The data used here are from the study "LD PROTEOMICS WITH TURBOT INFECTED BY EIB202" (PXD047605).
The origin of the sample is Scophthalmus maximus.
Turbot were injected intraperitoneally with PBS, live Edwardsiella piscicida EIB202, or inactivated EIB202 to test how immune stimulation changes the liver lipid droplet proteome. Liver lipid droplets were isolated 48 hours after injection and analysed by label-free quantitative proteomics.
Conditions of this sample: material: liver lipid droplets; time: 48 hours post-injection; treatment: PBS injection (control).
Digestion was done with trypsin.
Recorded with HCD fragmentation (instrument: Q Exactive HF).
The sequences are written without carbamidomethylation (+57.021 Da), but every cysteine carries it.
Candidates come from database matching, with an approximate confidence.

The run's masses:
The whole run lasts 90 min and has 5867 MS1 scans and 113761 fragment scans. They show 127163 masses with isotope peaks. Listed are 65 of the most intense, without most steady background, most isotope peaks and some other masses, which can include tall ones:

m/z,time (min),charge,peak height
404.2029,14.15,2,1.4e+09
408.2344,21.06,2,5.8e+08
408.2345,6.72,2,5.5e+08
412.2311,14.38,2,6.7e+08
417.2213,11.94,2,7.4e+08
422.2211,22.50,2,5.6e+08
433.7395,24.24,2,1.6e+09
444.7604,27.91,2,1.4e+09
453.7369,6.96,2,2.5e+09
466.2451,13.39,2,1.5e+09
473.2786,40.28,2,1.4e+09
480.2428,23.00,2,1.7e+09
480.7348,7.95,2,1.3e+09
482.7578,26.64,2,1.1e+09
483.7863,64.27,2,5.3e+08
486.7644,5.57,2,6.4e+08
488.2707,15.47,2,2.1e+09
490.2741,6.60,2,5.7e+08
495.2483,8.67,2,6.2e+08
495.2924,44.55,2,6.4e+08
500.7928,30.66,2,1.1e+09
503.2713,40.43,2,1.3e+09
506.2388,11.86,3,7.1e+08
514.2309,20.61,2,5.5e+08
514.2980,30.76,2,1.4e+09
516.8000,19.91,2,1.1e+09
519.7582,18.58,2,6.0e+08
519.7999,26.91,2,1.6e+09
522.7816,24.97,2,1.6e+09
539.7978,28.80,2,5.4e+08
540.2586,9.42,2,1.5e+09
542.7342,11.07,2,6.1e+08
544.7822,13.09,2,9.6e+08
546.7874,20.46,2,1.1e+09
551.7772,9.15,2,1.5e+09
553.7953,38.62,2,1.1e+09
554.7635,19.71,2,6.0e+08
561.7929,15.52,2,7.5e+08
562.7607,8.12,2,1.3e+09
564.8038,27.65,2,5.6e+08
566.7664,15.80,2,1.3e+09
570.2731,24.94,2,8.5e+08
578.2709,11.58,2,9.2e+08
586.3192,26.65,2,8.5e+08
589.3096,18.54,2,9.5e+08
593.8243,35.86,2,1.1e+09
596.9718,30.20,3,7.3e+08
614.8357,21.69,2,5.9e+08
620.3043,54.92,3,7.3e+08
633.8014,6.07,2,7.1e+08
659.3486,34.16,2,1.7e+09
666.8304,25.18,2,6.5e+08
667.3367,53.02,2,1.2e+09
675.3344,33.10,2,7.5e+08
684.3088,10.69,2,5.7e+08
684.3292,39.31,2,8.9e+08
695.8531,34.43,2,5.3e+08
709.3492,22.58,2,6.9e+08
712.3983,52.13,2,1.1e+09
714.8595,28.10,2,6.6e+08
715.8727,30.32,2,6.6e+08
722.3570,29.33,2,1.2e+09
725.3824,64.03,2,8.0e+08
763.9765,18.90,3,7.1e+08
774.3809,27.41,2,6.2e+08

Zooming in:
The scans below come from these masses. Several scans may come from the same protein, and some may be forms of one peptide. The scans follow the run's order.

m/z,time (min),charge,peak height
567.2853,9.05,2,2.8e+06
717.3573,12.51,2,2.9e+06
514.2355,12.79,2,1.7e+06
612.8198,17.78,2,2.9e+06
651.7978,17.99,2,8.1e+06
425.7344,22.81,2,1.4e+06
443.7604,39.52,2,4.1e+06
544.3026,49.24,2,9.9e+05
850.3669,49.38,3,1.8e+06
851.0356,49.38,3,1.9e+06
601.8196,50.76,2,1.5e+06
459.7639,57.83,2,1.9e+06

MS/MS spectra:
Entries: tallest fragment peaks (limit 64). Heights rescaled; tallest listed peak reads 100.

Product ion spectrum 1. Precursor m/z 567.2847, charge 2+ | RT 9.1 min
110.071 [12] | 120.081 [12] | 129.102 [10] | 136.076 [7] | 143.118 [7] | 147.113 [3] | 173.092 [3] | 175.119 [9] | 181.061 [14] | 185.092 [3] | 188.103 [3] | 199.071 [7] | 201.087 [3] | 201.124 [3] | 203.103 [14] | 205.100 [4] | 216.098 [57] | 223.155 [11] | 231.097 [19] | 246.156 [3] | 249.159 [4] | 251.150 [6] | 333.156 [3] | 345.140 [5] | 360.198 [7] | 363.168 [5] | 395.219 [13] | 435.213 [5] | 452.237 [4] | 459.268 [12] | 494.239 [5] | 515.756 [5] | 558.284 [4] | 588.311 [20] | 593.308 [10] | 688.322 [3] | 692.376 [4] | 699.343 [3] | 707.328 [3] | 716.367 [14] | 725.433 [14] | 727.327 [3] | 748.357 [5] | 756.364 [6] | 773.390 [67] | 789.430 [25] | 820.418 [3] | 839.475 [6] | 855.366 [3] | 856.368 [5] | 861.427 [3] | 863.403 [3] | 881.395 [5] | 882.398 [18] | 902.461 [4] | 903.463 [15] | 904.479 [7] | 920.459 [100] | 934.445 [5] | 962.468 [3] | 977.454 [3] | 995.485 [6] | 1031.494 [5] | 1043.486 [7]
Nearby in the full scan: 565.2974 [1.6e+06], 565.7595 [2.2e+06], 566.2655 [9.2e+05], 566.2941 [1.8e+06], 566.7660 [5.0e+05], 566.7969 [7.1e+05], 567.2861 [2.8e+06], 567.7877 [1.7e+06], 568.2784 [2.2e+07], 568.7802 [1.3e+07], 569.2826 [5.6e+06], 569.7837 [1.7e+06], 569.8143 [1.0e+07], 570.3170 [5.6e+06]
Explained peaks: 175.119 = y1 | 246.156 = y2 | 494.239 = y4 | 593.308 = y5 | 692.376 = y6 | 789.430 = y7 | 395.219 = y7^2 | 903.463 = y8 | 452.237 = y8^2 | 231.097 = b2 | 345.140 = b3 | 725.433 = y7-CH4SO | 839.475 = y8-CH4SO | 203.103 = a2 | 558.284 = prec-H2O^2
Best match: TENPVVM(+15.99)TAR
P(correct): 99%
Source protein: Acetyl-coenzyme A synthetase (LOC118290542, A0A8D3DJI6)
Further peaks fit a co-eluting peptide: SQFGQEVNAR (2+, m/z 568.28): 216.098 = b2 | 360.198 = y3 | 363.168 = b3 | 459.268 = y4 | 588.311 = y5 | 716.367 = y6 | 773.390 = y7 | 920.459 = y8

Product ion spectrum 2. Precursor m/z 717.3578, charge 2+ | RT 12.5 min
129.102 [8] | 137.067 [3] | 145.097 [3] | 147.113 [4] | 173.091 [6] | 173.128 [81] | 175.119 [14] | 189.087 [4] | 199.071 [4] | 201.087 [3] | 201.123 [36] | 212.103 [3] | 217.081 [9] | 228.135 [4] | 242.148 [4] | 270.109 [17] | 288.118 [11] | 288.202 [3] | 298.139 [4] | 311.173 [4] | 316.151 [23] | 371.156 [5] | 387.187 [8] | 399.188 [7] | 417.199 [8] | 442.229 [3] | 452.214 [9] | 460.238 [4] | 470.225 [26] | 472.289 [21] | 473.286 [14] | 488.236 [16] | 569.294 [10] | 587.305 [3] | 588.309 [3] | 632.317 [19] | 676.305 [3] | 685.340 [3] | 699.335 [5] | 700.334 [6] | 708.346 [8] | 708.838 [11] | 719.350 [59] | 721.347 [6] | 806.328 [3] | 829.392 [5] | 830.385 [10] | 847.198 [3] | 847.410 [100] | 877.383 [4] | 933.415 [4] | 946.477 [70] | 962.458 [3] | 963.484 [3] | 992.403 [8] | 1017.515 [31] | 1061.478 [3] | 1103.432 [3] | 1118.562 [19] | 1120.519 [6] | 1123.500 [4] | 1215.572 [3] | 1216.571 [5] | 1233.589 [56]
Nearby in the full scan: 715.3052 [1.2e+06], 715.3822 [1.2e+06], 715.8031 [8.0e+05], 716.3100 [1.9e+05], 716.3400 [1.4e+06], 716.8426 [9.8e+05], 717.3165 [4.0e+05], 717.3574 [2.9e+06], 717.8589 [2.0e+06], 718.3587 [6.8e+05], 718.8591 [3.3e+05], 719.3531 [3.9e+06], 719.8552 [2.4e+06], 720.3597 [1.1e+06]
Explained peaks: 175.119 = y1 | 472.289 = y4 | 632.317 = y5 | 719.350 = y6 | 847.410 = y7 | 946.477 = y8 | 1017.515 = y9 | 1118.562 = y10 | 1233.589 = y11 | 201.123 = b2 | 316.151 = b3 | 417.199 = b4 | 488.236 = b5 | 587.305 = b6 | 829.392 = y7-H2O | 830.385 = y7-NH3 | 1215.572 = y11-H2O | 1216.571 = y11-NH3 | 298.139 = b3-H2O | 399.188 = b4-H2O | 470.225 = b5-H2O | 569.294 = b6-H2O | 173.128 = a2 | 460.238 = a5 | 708.346 = prec-H2O^2 | 708.838 = prec-NH3^2 | 145.097 = internal-TA-CO | 173.091 = internal-TA | 189.087 = internal-DT-CO | 199.071 = internal-DT-H2O | 217.081 = internal-DT | 228.135 = internal-VQ | 270.109 = internal-DTA-H2O | 288.118 = internal-DTA | 387.187 = internal-VDTA
Best match: TVDTAVQSCPTVR
P(correct): 99%
Source protein: Acetyl-coenzyme A synthetase (LOC118290542, A0A8D3DJI6)

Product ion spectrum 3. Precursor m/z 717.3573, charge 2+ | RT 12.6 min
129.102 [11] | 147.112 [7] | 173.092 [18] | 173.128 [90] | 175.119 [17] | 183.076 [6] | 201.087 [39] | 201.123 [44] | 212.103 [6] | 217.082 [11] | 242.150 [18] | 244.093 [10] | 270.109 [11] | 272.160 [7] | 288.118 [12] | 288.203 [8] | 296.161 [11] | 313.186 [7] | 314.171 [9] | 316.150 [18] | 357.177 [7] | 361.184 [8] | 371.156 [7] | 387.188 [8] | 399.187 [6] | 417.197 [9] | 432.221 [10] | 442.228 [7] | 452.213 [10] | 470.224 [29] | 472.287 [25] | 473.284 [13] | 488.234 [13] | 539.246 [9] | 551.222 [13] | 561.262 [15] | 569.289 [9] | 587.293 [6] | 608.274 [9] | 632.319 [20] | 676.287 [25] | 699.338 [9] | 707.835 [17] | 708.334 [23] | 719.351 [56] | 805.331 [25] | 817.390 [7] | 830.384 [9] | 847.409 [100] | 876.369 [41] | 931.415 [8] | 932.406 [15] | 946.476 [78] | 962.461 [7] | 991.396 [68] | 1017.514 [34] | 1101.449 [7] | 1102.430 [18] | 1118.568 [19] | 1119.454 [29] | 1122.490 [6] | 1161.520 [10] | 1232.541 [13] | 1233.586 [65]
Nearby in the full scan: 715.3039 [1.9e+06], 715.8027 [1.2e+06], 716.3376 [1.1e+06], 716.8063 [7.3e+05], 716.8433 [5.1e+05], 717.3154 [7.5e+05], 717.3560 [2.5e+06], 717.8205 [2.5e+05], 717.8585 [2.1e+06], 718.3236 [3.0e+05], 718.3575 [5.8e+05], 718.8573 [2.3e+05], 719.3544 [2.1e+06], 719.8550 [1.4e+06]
The same precursor as scan 2 and at about the same time. Shared peaks include scan 2's y4, y5, y6, y7, y8, y9, y10 and y11.
Explained peaks: 175.119 = y1 | 472.287 = y4 | 632.319 = y5 | 719.351 = y6 | 847.409 = y7 | 946.476 = y8 | 1017.514 = y9 | 1118.568 = y10 | 1233.586 = y11 | 201.123 = b2 | 316.150 = b3 | 417.197 = b4 | 488.234 = b5 | 830.384 = y7-NH3 | 399.187 = b4-H2O | 470.224 = b5-H2O | 569.289 = b6-H2O | 173.128 = a2 | 173.092 = internal-TA | 217.082 = internal-DT | 270.109 = internal-DTA-H2O | 272.160 = internal-TAV | 288.118 = internal-DTA | 387.188 = internal-VDTA
Best match: TVDTAVQSCPTVR
P(correct): 99%
Source protein: Acetyl-coenzyme A synthetase (LOC118290542, A0A8D3DJI6)
Further peaks fit a co-eluting peptide: EALQDAEDEAARD (2+, m/z 716.81): 201.087 = b2 | 314.171 = b3 | 361.184 = y3 | 432.221 = y4 | 442.228 = b4 | 561.262 = y5 | 676.287 = y6 | 805.331 = y7 | 876.369 = y8 | 991.396 = y9 | 1119.454 = y10 | 1232.541 = y11

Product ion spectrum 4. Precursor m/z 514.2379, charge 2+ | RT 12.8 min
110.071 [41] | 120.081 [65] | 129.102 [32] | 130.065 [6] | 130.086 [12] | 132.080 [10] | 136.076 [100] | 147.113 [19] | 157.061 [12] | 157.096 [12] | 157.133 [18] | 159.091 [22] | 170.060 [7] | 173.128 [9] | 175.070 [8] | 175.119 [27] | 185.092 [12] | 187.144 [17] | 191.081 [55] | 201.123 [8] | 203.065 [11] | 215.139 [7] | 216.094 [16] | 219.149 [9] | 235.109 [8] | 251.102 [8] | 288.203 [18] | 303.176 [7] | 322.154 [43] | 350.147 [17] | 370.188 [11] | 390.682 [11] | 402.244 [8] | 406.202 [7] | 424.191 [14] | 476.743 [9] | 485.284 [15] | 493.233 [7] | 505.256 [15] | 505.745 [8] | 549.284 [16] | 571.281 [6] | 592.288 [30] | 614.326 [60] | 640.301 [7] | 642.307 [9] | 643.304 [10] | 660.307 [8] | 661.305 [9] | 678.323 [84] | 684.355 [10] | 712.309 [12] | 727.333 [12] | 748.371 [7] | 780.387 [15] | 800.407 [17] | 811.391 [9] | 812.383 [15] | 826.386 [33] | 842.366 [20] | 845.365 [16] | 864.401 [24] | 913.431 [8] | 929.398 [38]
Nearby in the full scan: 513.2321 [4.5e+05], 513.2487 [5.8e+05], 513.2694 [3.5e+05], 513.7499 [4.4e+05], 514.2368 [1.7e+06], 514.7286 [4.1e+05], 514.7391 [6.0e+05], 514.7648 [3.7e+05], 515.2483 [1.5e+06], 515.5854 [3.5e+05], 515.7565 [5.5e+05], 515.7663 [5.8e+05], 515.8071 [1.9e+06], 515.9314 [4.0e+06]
Explained peaks: 175.119 = y1 | 303.176 = y2 | 402.244 = y3 | 549.284 = y4 | 678.323 = y5 | 864.401 = y6 | 350.147 = b2 | 485.284 = y4-CH4SO | 614.326 = y5-CH4SO | 660.307 = y5-H2O | 661.305 = y5-NH3 | 800.407 = y6-CH4SO | 424.191 = y6-NH3^2 | 322.154 = a2 | 136.076 = immonium Y | 159.091 = immonium W
Best match: YWEM(+15.99)VQR
P(correct): 99%
Source protein: Acetyl-coenzyme A synthetase (LOC118290542, A0A8D3DJI6)

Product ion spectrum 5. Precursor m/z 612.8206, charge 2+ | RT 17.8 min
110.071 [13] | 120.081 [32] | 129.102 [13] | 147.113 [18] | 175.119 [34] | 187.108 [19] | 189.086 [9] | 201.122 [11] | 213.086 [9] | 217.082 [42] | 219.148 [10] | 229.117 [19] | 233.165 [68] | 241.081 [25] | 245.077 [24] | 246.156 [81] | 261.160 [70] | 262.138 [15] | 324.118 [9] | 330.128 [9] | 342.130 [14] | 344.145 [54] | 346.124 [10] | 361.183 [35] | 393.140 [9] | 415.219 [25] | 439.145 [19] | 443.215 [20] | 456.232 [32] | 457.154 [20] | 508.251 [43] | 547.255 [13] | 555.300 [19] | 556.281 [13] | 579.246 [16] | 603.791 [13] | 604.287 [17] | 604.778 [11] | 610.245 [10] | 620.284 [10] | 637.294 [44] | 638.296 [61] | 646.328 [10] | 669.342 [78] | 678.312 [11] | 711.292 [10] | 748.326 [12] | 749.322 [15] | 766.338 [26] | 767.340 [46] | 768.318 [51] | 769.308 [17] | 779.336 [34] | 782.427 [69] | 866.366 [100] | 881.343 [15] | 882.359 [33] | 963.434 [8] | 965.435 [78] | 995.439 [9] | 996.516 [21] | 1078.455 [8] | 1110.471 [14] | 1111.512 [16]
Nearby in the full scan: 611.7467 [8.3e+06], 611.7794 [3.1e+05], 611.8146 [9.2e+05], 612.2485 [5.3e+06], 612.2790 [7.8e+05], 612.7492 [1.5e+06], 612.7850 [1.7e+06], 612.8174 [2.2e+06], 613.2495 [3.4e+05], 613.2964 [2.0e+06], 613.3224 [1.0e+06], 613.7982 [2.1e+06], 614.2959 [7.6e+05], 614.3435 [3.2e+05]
Explained peaks: 175.119 = y1 | 456.232 = y4 | 555.300 = y5 | 669.342 = y6 | 782.427 = y7 | 996.516 = y9 | 556.281 = y10^2 | 229.117 = b2 | 344.145 = b3 | 443.215 = b4 | 201.122 = a2 | 415.219 = a4 | 330.128 = internal-DDV | 110.071 = immonium H
Best match: LDDVINVSGHR
P(correct): 99%
Source protein: Acetyl-coenzyme A synthetase (LOC118290542, A0A8D3DJI6)

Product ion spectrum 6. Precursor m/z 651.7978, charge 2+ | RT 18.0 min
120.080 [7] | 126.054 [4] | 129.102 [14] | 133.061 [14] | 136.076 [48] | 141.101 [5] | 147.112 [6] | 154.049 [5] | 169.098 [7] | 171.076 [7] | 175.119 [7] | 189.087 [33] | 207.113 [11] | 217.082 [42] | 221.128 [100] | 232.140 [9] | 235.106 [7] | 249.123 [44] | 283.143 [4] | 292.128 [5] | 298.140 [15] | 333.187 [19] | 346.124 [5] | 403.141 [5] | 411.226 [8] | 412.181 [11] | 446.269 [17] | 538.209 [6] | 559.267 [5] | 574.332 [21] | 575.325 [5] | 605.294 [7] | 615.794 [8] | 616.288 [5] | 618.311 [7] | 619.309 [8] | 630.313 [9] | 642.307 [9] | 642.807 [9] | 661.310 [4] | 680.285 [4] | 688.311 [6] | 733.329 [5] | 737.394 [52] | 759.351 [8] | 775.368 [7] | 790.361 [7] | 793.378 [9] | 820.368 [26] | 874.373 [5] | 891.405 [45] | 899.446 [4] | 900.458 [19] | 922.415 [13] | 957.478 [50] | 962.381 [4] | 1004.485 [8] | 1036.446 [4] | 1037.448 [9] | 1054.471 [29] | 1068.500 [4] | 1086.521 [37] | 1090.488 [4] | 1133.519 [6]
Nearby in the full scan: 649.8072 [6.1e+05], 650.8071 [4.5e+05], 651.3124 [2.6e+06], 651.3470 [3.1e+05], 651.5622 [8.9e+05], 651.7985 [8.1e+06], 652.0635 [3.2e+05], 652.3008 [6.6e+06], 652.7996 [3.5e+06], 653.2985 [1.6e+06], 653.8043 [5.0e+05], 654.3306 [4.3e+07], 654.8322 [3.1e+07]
Explained peaks: 175.119 = y1 | 232.140 = y2 | 333.187 = y3 | 446.269 = y4 | 574.332 = y5 | 737.394 = y6 | 900.458 = y7 | 957.478 = y8 | 1086.521 = y9 | 217.082 = b2 | 346.124 = b3 | 403.141 = b4 | 1068.500 = y9-H2O | 189.087 = a2 | 292.128 = internal-YQ | 136.076 = immonium Y
Best match: SEEGYYQITGR
P(correct): 90%
Source protein: Acetyl-coenzyme A synthetase (LOC118290542, A0A8D3DJI6)

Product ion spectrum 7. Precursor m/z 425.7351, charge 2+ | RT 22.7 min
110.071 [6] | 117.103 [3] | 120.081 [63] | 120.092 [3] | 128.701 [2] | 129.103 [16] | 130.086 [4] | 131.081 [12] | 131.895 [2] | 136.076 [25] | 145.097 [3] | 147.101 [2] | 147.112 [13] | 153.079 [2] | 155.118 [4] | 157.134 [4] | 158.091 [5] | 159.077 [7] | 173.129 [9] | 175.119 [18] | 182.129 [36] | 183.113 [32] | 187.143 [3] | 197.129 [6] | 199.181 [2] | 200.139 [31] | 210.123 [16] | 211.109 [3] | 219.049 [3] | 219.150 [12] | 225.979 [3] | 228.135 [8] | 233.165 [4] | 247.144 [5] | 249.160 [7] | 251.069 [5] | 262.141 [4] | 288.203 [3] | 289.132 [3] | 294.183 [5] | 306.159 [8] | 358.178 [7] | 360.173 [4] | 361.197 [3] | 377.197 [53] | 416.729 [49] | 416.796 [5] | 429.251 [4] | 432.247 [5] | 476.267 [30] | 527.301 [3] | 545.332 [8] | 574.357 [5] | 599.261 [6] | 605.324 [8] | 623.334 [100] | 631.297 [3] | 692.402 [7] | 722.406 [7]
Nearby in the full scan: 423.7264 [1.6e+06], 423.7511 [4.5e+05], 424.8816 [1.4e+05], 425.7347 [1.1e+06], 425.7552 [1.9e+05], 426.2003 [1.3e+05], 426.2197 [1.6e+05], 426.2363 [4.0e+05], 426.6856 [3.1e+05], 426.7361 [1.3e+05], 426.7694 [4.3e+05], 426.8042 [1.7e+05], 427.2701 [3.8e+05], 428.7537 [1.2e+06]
Explained peaks: 175.119 = y1 | 306.159 = y2 | 377.197 = y3 | 476.267 = y4 | 623.334 = y5 | 722.406 = y6 | 228.135 = b2 | 158.091 = y1-NH3 | 289.132 = y2-NH3 | 360.173 = y3-NH3 | 210.123 = b2-H2O | 211.109 = b2-NH3 | 358.178 = b3-NH3 | 527.301 = b5-H2O | 200.139 = a2 | 416.729 = prec-H2O^2 | 219.150 = internal-VF-CO | 247.144 = internal-VF | 120.081 = immonium F
Best match: QVFVAMR
P(correct): 99%
Source protein: Acetyl-coenzyme A synthetase (LOC118290542, A0A8D3DJI6)

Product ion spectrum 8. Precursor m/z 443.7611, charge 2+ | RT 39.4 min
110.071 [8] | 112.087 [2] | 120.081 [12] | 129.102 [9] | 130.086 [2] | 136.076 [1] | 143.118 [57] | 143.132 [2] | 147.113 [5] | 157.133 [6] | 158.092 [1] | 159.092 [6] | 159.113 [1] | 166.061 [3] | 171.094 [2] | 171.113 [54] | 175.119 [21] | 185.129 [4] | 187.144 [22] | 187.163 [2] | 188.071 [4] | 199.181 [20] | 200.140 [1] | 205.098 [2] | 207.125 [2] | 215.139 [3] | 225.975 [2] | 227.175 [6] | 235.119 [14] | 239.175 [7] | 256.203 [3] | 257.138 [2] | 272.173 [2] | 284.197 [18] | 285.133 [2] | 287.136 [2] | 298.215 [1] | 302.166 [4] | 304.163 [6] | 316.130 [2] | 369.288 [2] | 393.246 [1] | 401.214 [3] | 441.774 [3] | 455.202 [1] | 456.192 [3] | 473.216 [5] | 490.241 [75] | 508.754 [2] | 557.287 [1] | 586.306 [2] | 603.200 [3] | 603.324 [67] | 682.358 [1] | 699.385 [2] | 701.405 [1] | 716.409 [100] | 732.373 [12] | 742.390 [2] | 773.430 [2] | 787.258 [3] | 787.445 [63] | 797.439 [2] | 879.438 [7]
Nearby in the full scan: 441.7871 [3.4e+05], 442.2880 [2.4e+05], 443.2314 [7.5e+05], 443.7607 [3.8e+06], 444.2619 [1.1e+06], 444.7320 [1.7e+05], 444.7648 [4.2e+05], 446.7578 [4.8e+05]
Explained peaks: 175.119 = y1 | 304.163 = y2 | 490.241 = y3 | 603.324 = y4 | 302.166 = y4^2 | 716.409 = y5 | 787.445 = y6 | 171.113 = b2 | 284.197 = b3 | 158.092 = y1-NH3 | 287.136 = y2-NH3 | 473.216 = y3-NH3 | 699.385 = y5-NH3 | 143.118 = a2 | 256.203 = a3 | 157.133 = internal-AL-CO | 185.129 = internal-AL | 199.181 = internal-LI-CO | 227.175 = internal-LI | 298.215 = internal-ALI | 316.130 = internal-WE | 112.087 = immonium R-NH3 | 159.092 = immonium W
Best match: VALIWER
P(correct): 90%
Source protein: Acetyl-coenzyme A synthetase (LOC118290542, A0A8D3DJI6)

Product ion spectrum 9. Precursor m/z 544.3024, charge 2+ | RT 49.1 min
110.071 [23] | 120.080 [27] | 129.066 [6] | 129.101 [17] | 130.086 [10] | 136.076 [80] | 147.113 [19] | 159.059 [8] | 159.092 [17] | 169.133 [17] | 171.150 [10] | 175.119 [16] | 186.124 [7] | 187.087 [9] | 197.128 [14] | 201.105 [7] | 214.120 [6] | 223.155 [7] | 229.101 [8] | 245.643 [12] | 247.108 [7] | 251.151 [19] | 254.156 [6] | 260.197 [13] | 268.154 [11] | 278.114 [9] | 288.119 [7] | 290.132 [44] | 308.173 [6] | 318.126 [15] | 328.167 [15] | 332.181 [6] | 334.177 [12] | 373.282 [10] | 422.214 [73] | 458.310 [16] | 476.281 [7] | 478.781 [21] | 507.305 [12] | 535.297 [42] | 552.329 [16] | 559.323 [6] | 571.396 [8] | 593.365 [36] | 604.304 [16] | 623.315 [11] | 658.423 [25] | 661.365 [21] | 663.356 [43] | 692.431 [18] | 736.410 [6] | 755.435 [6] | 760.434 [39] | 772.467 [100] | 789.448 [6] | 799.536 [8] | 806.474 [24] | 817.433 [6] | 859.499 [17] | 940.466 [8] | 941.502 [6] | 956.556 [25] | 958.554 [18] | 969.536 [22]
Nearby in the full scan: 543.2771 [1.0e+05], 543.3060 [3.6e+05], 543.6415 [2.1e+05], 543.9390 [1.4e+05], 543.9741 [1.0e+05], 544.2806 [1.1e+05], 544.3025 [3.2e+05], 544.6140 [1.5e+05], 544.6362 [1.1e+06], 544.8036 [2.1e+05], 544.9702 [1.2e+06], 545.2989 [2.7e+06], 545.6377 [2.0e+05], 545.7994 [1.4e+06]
Explained peaks: 147.113 = y1 | 661.365 = y6 | 760.434 = y7 | 859.499 = y8 | 956.556 = y9 | 478.781 = y9^2 | 229.101 = b2 | 328.167 = b3 | 941.502 = b9 | 129.101 = y1-H2O | 130.086 = y1-NH3 | 201.105 = a2 | 535.297 = prec-H2O^2 | 159.092 = immonium W
Best match: MPVVGLGTWK
P(correct): 99%
Source protein: alcohol dehydrogenase (NADP(+)) (akr1a1a, A0A8D3CDI9)
Further peaks fit a co-eluting peptide: MWNSIVALR (2+, m/z 545.30): 175.119 = y1 | 318.126 = b2 | 458.310 = y4 | 571.396 = y5 | 658.423 = y6 | 772.467 = y7

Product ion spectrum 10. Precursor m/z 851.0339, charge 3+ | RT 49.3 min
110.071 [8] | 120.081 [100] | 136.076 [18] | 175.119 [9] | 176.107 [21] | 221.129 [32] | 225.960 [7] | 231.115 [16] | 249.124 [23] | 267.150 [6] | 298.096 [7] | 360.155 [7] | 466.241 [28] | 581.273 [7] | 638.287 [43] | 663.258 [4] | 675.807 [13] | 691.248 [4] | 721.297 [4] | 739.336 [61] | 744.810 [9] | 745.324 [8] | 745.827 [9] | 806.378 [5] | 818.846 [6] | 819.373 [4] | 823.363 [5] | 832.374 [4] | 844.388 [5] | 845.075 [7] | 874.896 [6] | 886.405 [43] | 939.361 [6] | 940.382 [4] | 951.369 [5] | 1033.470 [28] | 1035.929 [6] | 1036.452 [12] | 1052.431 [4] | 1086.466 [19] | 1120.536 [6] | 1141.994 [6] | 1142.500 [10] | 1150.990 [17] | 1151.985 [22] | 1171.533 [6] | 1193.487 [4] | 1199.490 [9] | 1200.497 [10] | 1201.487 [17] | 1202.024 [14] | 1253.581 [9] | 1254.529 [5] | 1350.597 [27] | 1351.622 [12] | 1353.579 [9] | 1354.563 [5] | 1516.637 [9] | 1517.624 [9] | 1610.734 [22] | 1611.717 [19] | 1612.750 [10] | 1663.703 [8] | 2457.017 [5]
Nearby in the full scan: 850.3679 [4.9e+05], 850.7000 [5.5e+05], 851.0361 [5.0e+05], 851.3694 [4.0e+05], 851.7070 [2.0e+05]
Explained peaks: 175.119 = y1 | 466.241 = y4 | 581.273 = y5 | 638.287 = y6 | 739.336 = y7 | 886.405 = y8 | 1033.470 = y9 | 1253.581 = y11 | 1350.597 = y12 | 675.807 = y12^2 | 1610.734 = y14 | 1035.929 = y17^2 | 1086.466 = y18^2 | 1150.990 = y19^2 | 249.124 = b2 | 939.361 = b7 | 1199.490 = b9 | 1353.579 = b11 | 1516.637 = b12 | 1663.703 = b13 | 1141.994 = y19-H2O^2 | 231.115 = b2-H2O | 360.155 = b3-H2O | 221.129 = a2 | 298.096 = internal-CH | 110.071 = immonium H | 120.081 = immonium F | 136.076 = immonium Y | 1142.500 = y19-H2O^2+i | 1200.497 = b9+i
Best match: FTETYCHPYPGYFFTGDGAYR picked at isotope +2
P(correct): 99%
Source protein: Acetyl-coenzyme A synthetase (LOC118290542, A0A8D3DJI6)

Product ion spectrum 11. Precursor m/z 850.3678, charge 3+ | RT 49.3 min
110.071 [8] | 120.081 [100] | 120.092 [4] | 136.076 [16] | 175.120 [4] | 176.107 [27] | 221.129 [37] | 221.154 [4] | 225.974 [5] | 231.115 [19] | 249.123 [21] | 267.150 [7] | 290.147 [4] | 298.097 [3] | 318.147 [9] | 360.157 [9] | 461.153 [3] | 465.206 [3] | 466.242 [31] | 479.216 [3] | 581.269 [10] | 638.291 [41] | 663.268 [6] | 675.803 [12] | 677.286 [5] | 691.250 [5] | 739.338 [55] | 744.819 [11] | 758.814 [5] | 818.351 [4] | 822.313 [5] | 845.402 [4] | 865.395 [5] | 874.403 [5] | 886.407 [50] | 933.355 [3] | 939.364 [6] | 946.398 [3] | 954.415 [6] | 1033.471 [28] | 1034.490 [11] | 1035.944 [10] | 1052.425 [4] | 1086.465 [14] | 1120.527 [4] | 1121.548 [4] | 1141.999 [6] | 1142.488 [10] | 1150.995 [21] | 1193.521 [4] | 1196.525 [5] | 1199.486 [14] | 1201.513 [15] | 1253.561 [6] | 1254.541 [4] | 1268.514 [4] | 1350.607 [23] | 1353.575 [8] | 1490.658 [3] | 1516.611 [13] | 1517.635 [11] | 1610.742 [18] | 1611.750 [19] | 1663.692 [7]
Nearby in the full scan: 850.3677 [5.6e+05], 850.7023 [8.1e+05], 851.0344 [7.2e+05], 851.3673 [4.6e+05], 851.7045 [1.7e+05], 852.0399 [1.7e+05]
Explained peaks: 175.120 = y1 | 466.242 = y4 | 581.269 = y5 | 638.291 = y6 | 739.338 = y7 | 886.407 = y8 | 1033.471 = y9 | 1196.525 = y10 | 1253.561 = y11 | 1350.607 = y12 | 675.803 = y12^2 | 1610.742 = y14 | 874.403 = y15^2 | 954.415 = y16^2 | 1035.944 = y17^2 | 1086.465 = y18^2 | 1150.995 = y19^2 | 1201.513 = y20^2 | 249.123 = b2 | 479.216 = b4 | 939.364 = b7 | 1199.486 = b9 | 1353.575 = b11 | 677.286 = b11^2 | 1516.611 = b12 | 758.814 = b12^2 | 1663.692 = b13 | 865.395 = y15-H2O^2 | 1141.999 = y19-H2O^2 | 1142.488 = y19-NH3^2 | 231.115 = b2-H2O | 360.157 = b3-H2O | 221.129 = a2 | 298.097 = internal-CH | 318.147 = internal-YPG | 110.071 = immonium H | 120.081 = immonium F | 136.076 = immonium Y | 1611.750 = y14+i
Best match: FTETYCHPYPGYFFTGDGAYR
P(correct): 99%
Source protein: Acetyl-coenzyme A synthetase (LOC118290542, A0A8D3DJI6)

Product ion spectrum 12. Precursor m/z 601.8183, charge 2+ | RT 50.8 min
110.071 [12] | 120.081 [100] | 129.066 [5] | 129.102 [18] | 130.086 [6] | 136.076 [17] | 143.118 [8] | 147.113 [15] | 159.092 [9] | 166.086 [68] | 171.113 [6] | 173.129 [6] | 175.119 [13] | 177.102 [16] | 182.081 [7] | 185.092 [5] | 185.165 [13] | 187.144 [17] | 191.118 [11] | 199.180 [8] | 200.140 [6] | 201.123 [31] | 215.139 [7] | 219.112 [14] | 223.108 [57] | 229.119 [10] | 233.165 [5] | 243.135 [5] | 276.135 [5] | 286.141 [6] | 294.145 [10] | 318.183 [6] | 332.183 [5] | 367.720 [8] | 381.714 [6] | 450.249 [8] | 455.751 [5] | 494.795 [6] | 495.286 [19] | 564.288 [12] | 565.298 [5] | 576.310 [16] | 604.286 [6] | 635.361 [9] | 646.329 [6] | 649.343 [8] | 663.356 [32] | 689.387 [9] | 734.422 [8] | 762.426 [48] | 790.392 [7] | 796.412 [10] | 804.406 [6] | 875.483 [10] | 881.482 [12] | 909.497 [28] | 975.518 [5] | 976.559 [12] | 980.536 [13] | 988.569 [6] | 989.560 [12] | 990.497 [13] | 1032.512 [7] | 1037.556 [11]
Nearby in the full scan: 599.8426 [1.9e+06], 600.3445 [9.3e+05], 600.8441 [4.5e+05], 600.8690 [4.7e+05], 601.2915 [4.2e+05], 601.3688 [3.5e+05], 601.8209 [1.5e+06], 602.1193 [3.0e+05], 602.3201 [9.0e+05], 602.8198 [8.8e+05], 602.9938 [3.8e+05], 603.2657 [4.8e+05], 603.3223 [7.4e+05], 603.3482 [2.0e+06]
Explained peaks: 166.086 = y1 | 223.108 = y2 | 294.145 = y3 | 1032.512 = y10 | 171.113 = b2 | 450.249 = b5 | 564.288 = b6 | 663.356 = b7 | 332.183 = b7^2 | 762.426 = b8 | 381.714 = b8^2 | 909.497 = b9 | 980.536 = b10 | 1037.556 = b11 | 276.135 = y3-H2O | 646.329 = b7-NH3 | 143.118 = a2 | 635.361 = a7 | 129.066 = internal-GA | 191.118 = internal-FA-CO | 219.112 = internal-FA | 318.183 = internal-VFA | 110.071 = immonium H | 120.081 = immonium F
Best match: IGAAHNVVFAGF
P(correct): 99%
Source protein: Acetyl-coenzyme A synthetase (LOC118290542, A0A8D3DJI6)

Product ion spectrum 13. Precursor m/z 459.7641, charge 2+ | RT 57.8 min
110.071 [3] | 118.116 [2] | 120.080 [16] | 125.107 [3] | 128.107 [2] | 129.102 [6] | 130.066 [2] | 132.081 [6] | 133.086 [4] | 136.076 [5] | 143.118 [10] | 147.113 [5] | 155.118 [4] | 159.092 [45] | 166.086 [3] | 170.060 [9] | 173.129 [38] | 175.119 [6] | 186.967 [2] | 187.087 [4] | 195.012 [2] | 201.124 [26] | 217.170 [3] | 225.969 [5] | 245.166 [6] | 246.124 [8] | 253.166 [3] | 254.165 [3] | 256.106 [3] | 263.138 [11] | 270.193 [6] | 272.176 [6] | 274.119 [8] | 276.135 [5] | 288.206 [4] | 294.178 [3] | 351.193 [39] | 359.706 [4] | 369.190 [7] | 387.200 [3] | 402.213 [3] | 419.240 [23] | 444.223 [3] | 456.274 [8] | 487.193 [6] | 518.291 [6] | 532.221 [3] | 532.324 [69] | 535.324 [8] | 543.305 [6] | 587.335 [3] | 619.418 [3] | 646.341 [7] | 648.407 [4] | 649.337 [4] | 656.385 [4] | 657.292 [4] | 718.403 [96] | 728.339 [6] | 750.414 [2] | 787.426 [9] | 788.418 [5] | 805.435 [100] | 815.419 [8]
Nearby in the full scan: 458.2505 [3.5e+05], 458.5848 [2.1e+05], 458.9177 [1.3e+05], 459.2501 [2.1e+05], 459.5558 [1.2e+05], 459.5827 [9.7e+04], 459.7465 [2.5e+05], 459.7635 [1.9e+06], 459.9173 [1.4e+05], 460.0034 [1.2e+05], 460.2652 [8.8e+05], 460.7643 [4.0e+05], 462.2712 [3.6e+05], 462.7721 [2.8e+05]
Explained peaks: 166.086 = y1 | 263.138 = y2 | 419.240 = y3 | 532.324 = y4 | 718.403 = y5 | 359.706 = y5^2 | 805.435 = y6 | 201.124 = b2 | 387.200 = b3 | 656.385 = b5 | 402.213 = y3-NH3 | 351.193 = y5-NH3^2 | 787.426 = y6-H2O | 369.190 = b3-H2O | 173.129 = a2 | 246.124 = internal-SW-CO | 256.106 = internal-SW-H2O | 270.193 = internal-IR | 274.119 = internal-SW | 456.274 = internal-WIR | 543.305 = internal-SWIR | 120.080 = immonium F | 159.092 = immonium W
Best match: LSWIRPF
P(correct): 95%
Source protein: Acetyl-coenzyme A synthetase (LOC118290542, A0A8D3DJI6)

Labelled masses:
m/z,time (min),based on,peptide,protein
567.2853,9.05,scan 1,TENPVVM(+15.99)TAR,Acetyl-coenzyme A synthetase (A0A8D3DJI6)
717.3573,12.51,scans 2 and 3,TVDTAVQSCPTVR,Acetyl-coenzyme A synthetase (A0A8D3DJI6)
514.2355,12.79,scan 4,YWEM(+15.99)VQR,Acetyl-coenzyme A synthetase (A0A8D3DJI6)
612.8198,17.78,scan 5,LDDVINVSGHR,Acetyl-coenzyme A synthetase (A0A8D3DJI6)
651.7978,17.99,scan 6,SEEGYYQITGR,Acetyl-coenzyme A synthetase (A0A8D3DJI6)
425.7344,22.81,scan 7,QVFVAMR,Acetyl-coenzyme A synthetase (A0A8D3DJI6)
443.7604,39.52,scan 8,VALIWER,Acetyl-coenzyme A synthetase (A0A8D3DJI6)
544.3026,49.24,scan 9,MPVVGLGTWK,akr1a1a
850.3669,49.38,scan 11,FTETYCHPYPGYFFTGDGAYR,Acetyl-coenzyme A synthetase (A0A8D3DJI6)
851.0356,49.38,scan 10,FTETYCHPYPGYFFTGDGAYR picked at isotope +2,Acetyl-coenzyme A synthetase (A0A8D3DJI6)
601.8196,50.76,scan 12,IGAAHNVVFAGF,Acetyl-coenzyme A synthetase (A0A8D3DJI6)
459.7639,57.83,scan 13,LSWIRPF,Acetyl-coenzyme A synthetase (A0A8D3DJI6)

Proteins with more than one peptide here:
- Scans 1, 2, 3, 4, 5, 6, 7, 8, 10, 11, 12 and 13: 10 peptides of Acetyl-coenzyme A synthetase (LOC118290542, A0A8D3DJI6). These scans cover residues 73-79, 118-124, 180-191, 226-255, 364-370 and 523-565 of its 692 residues.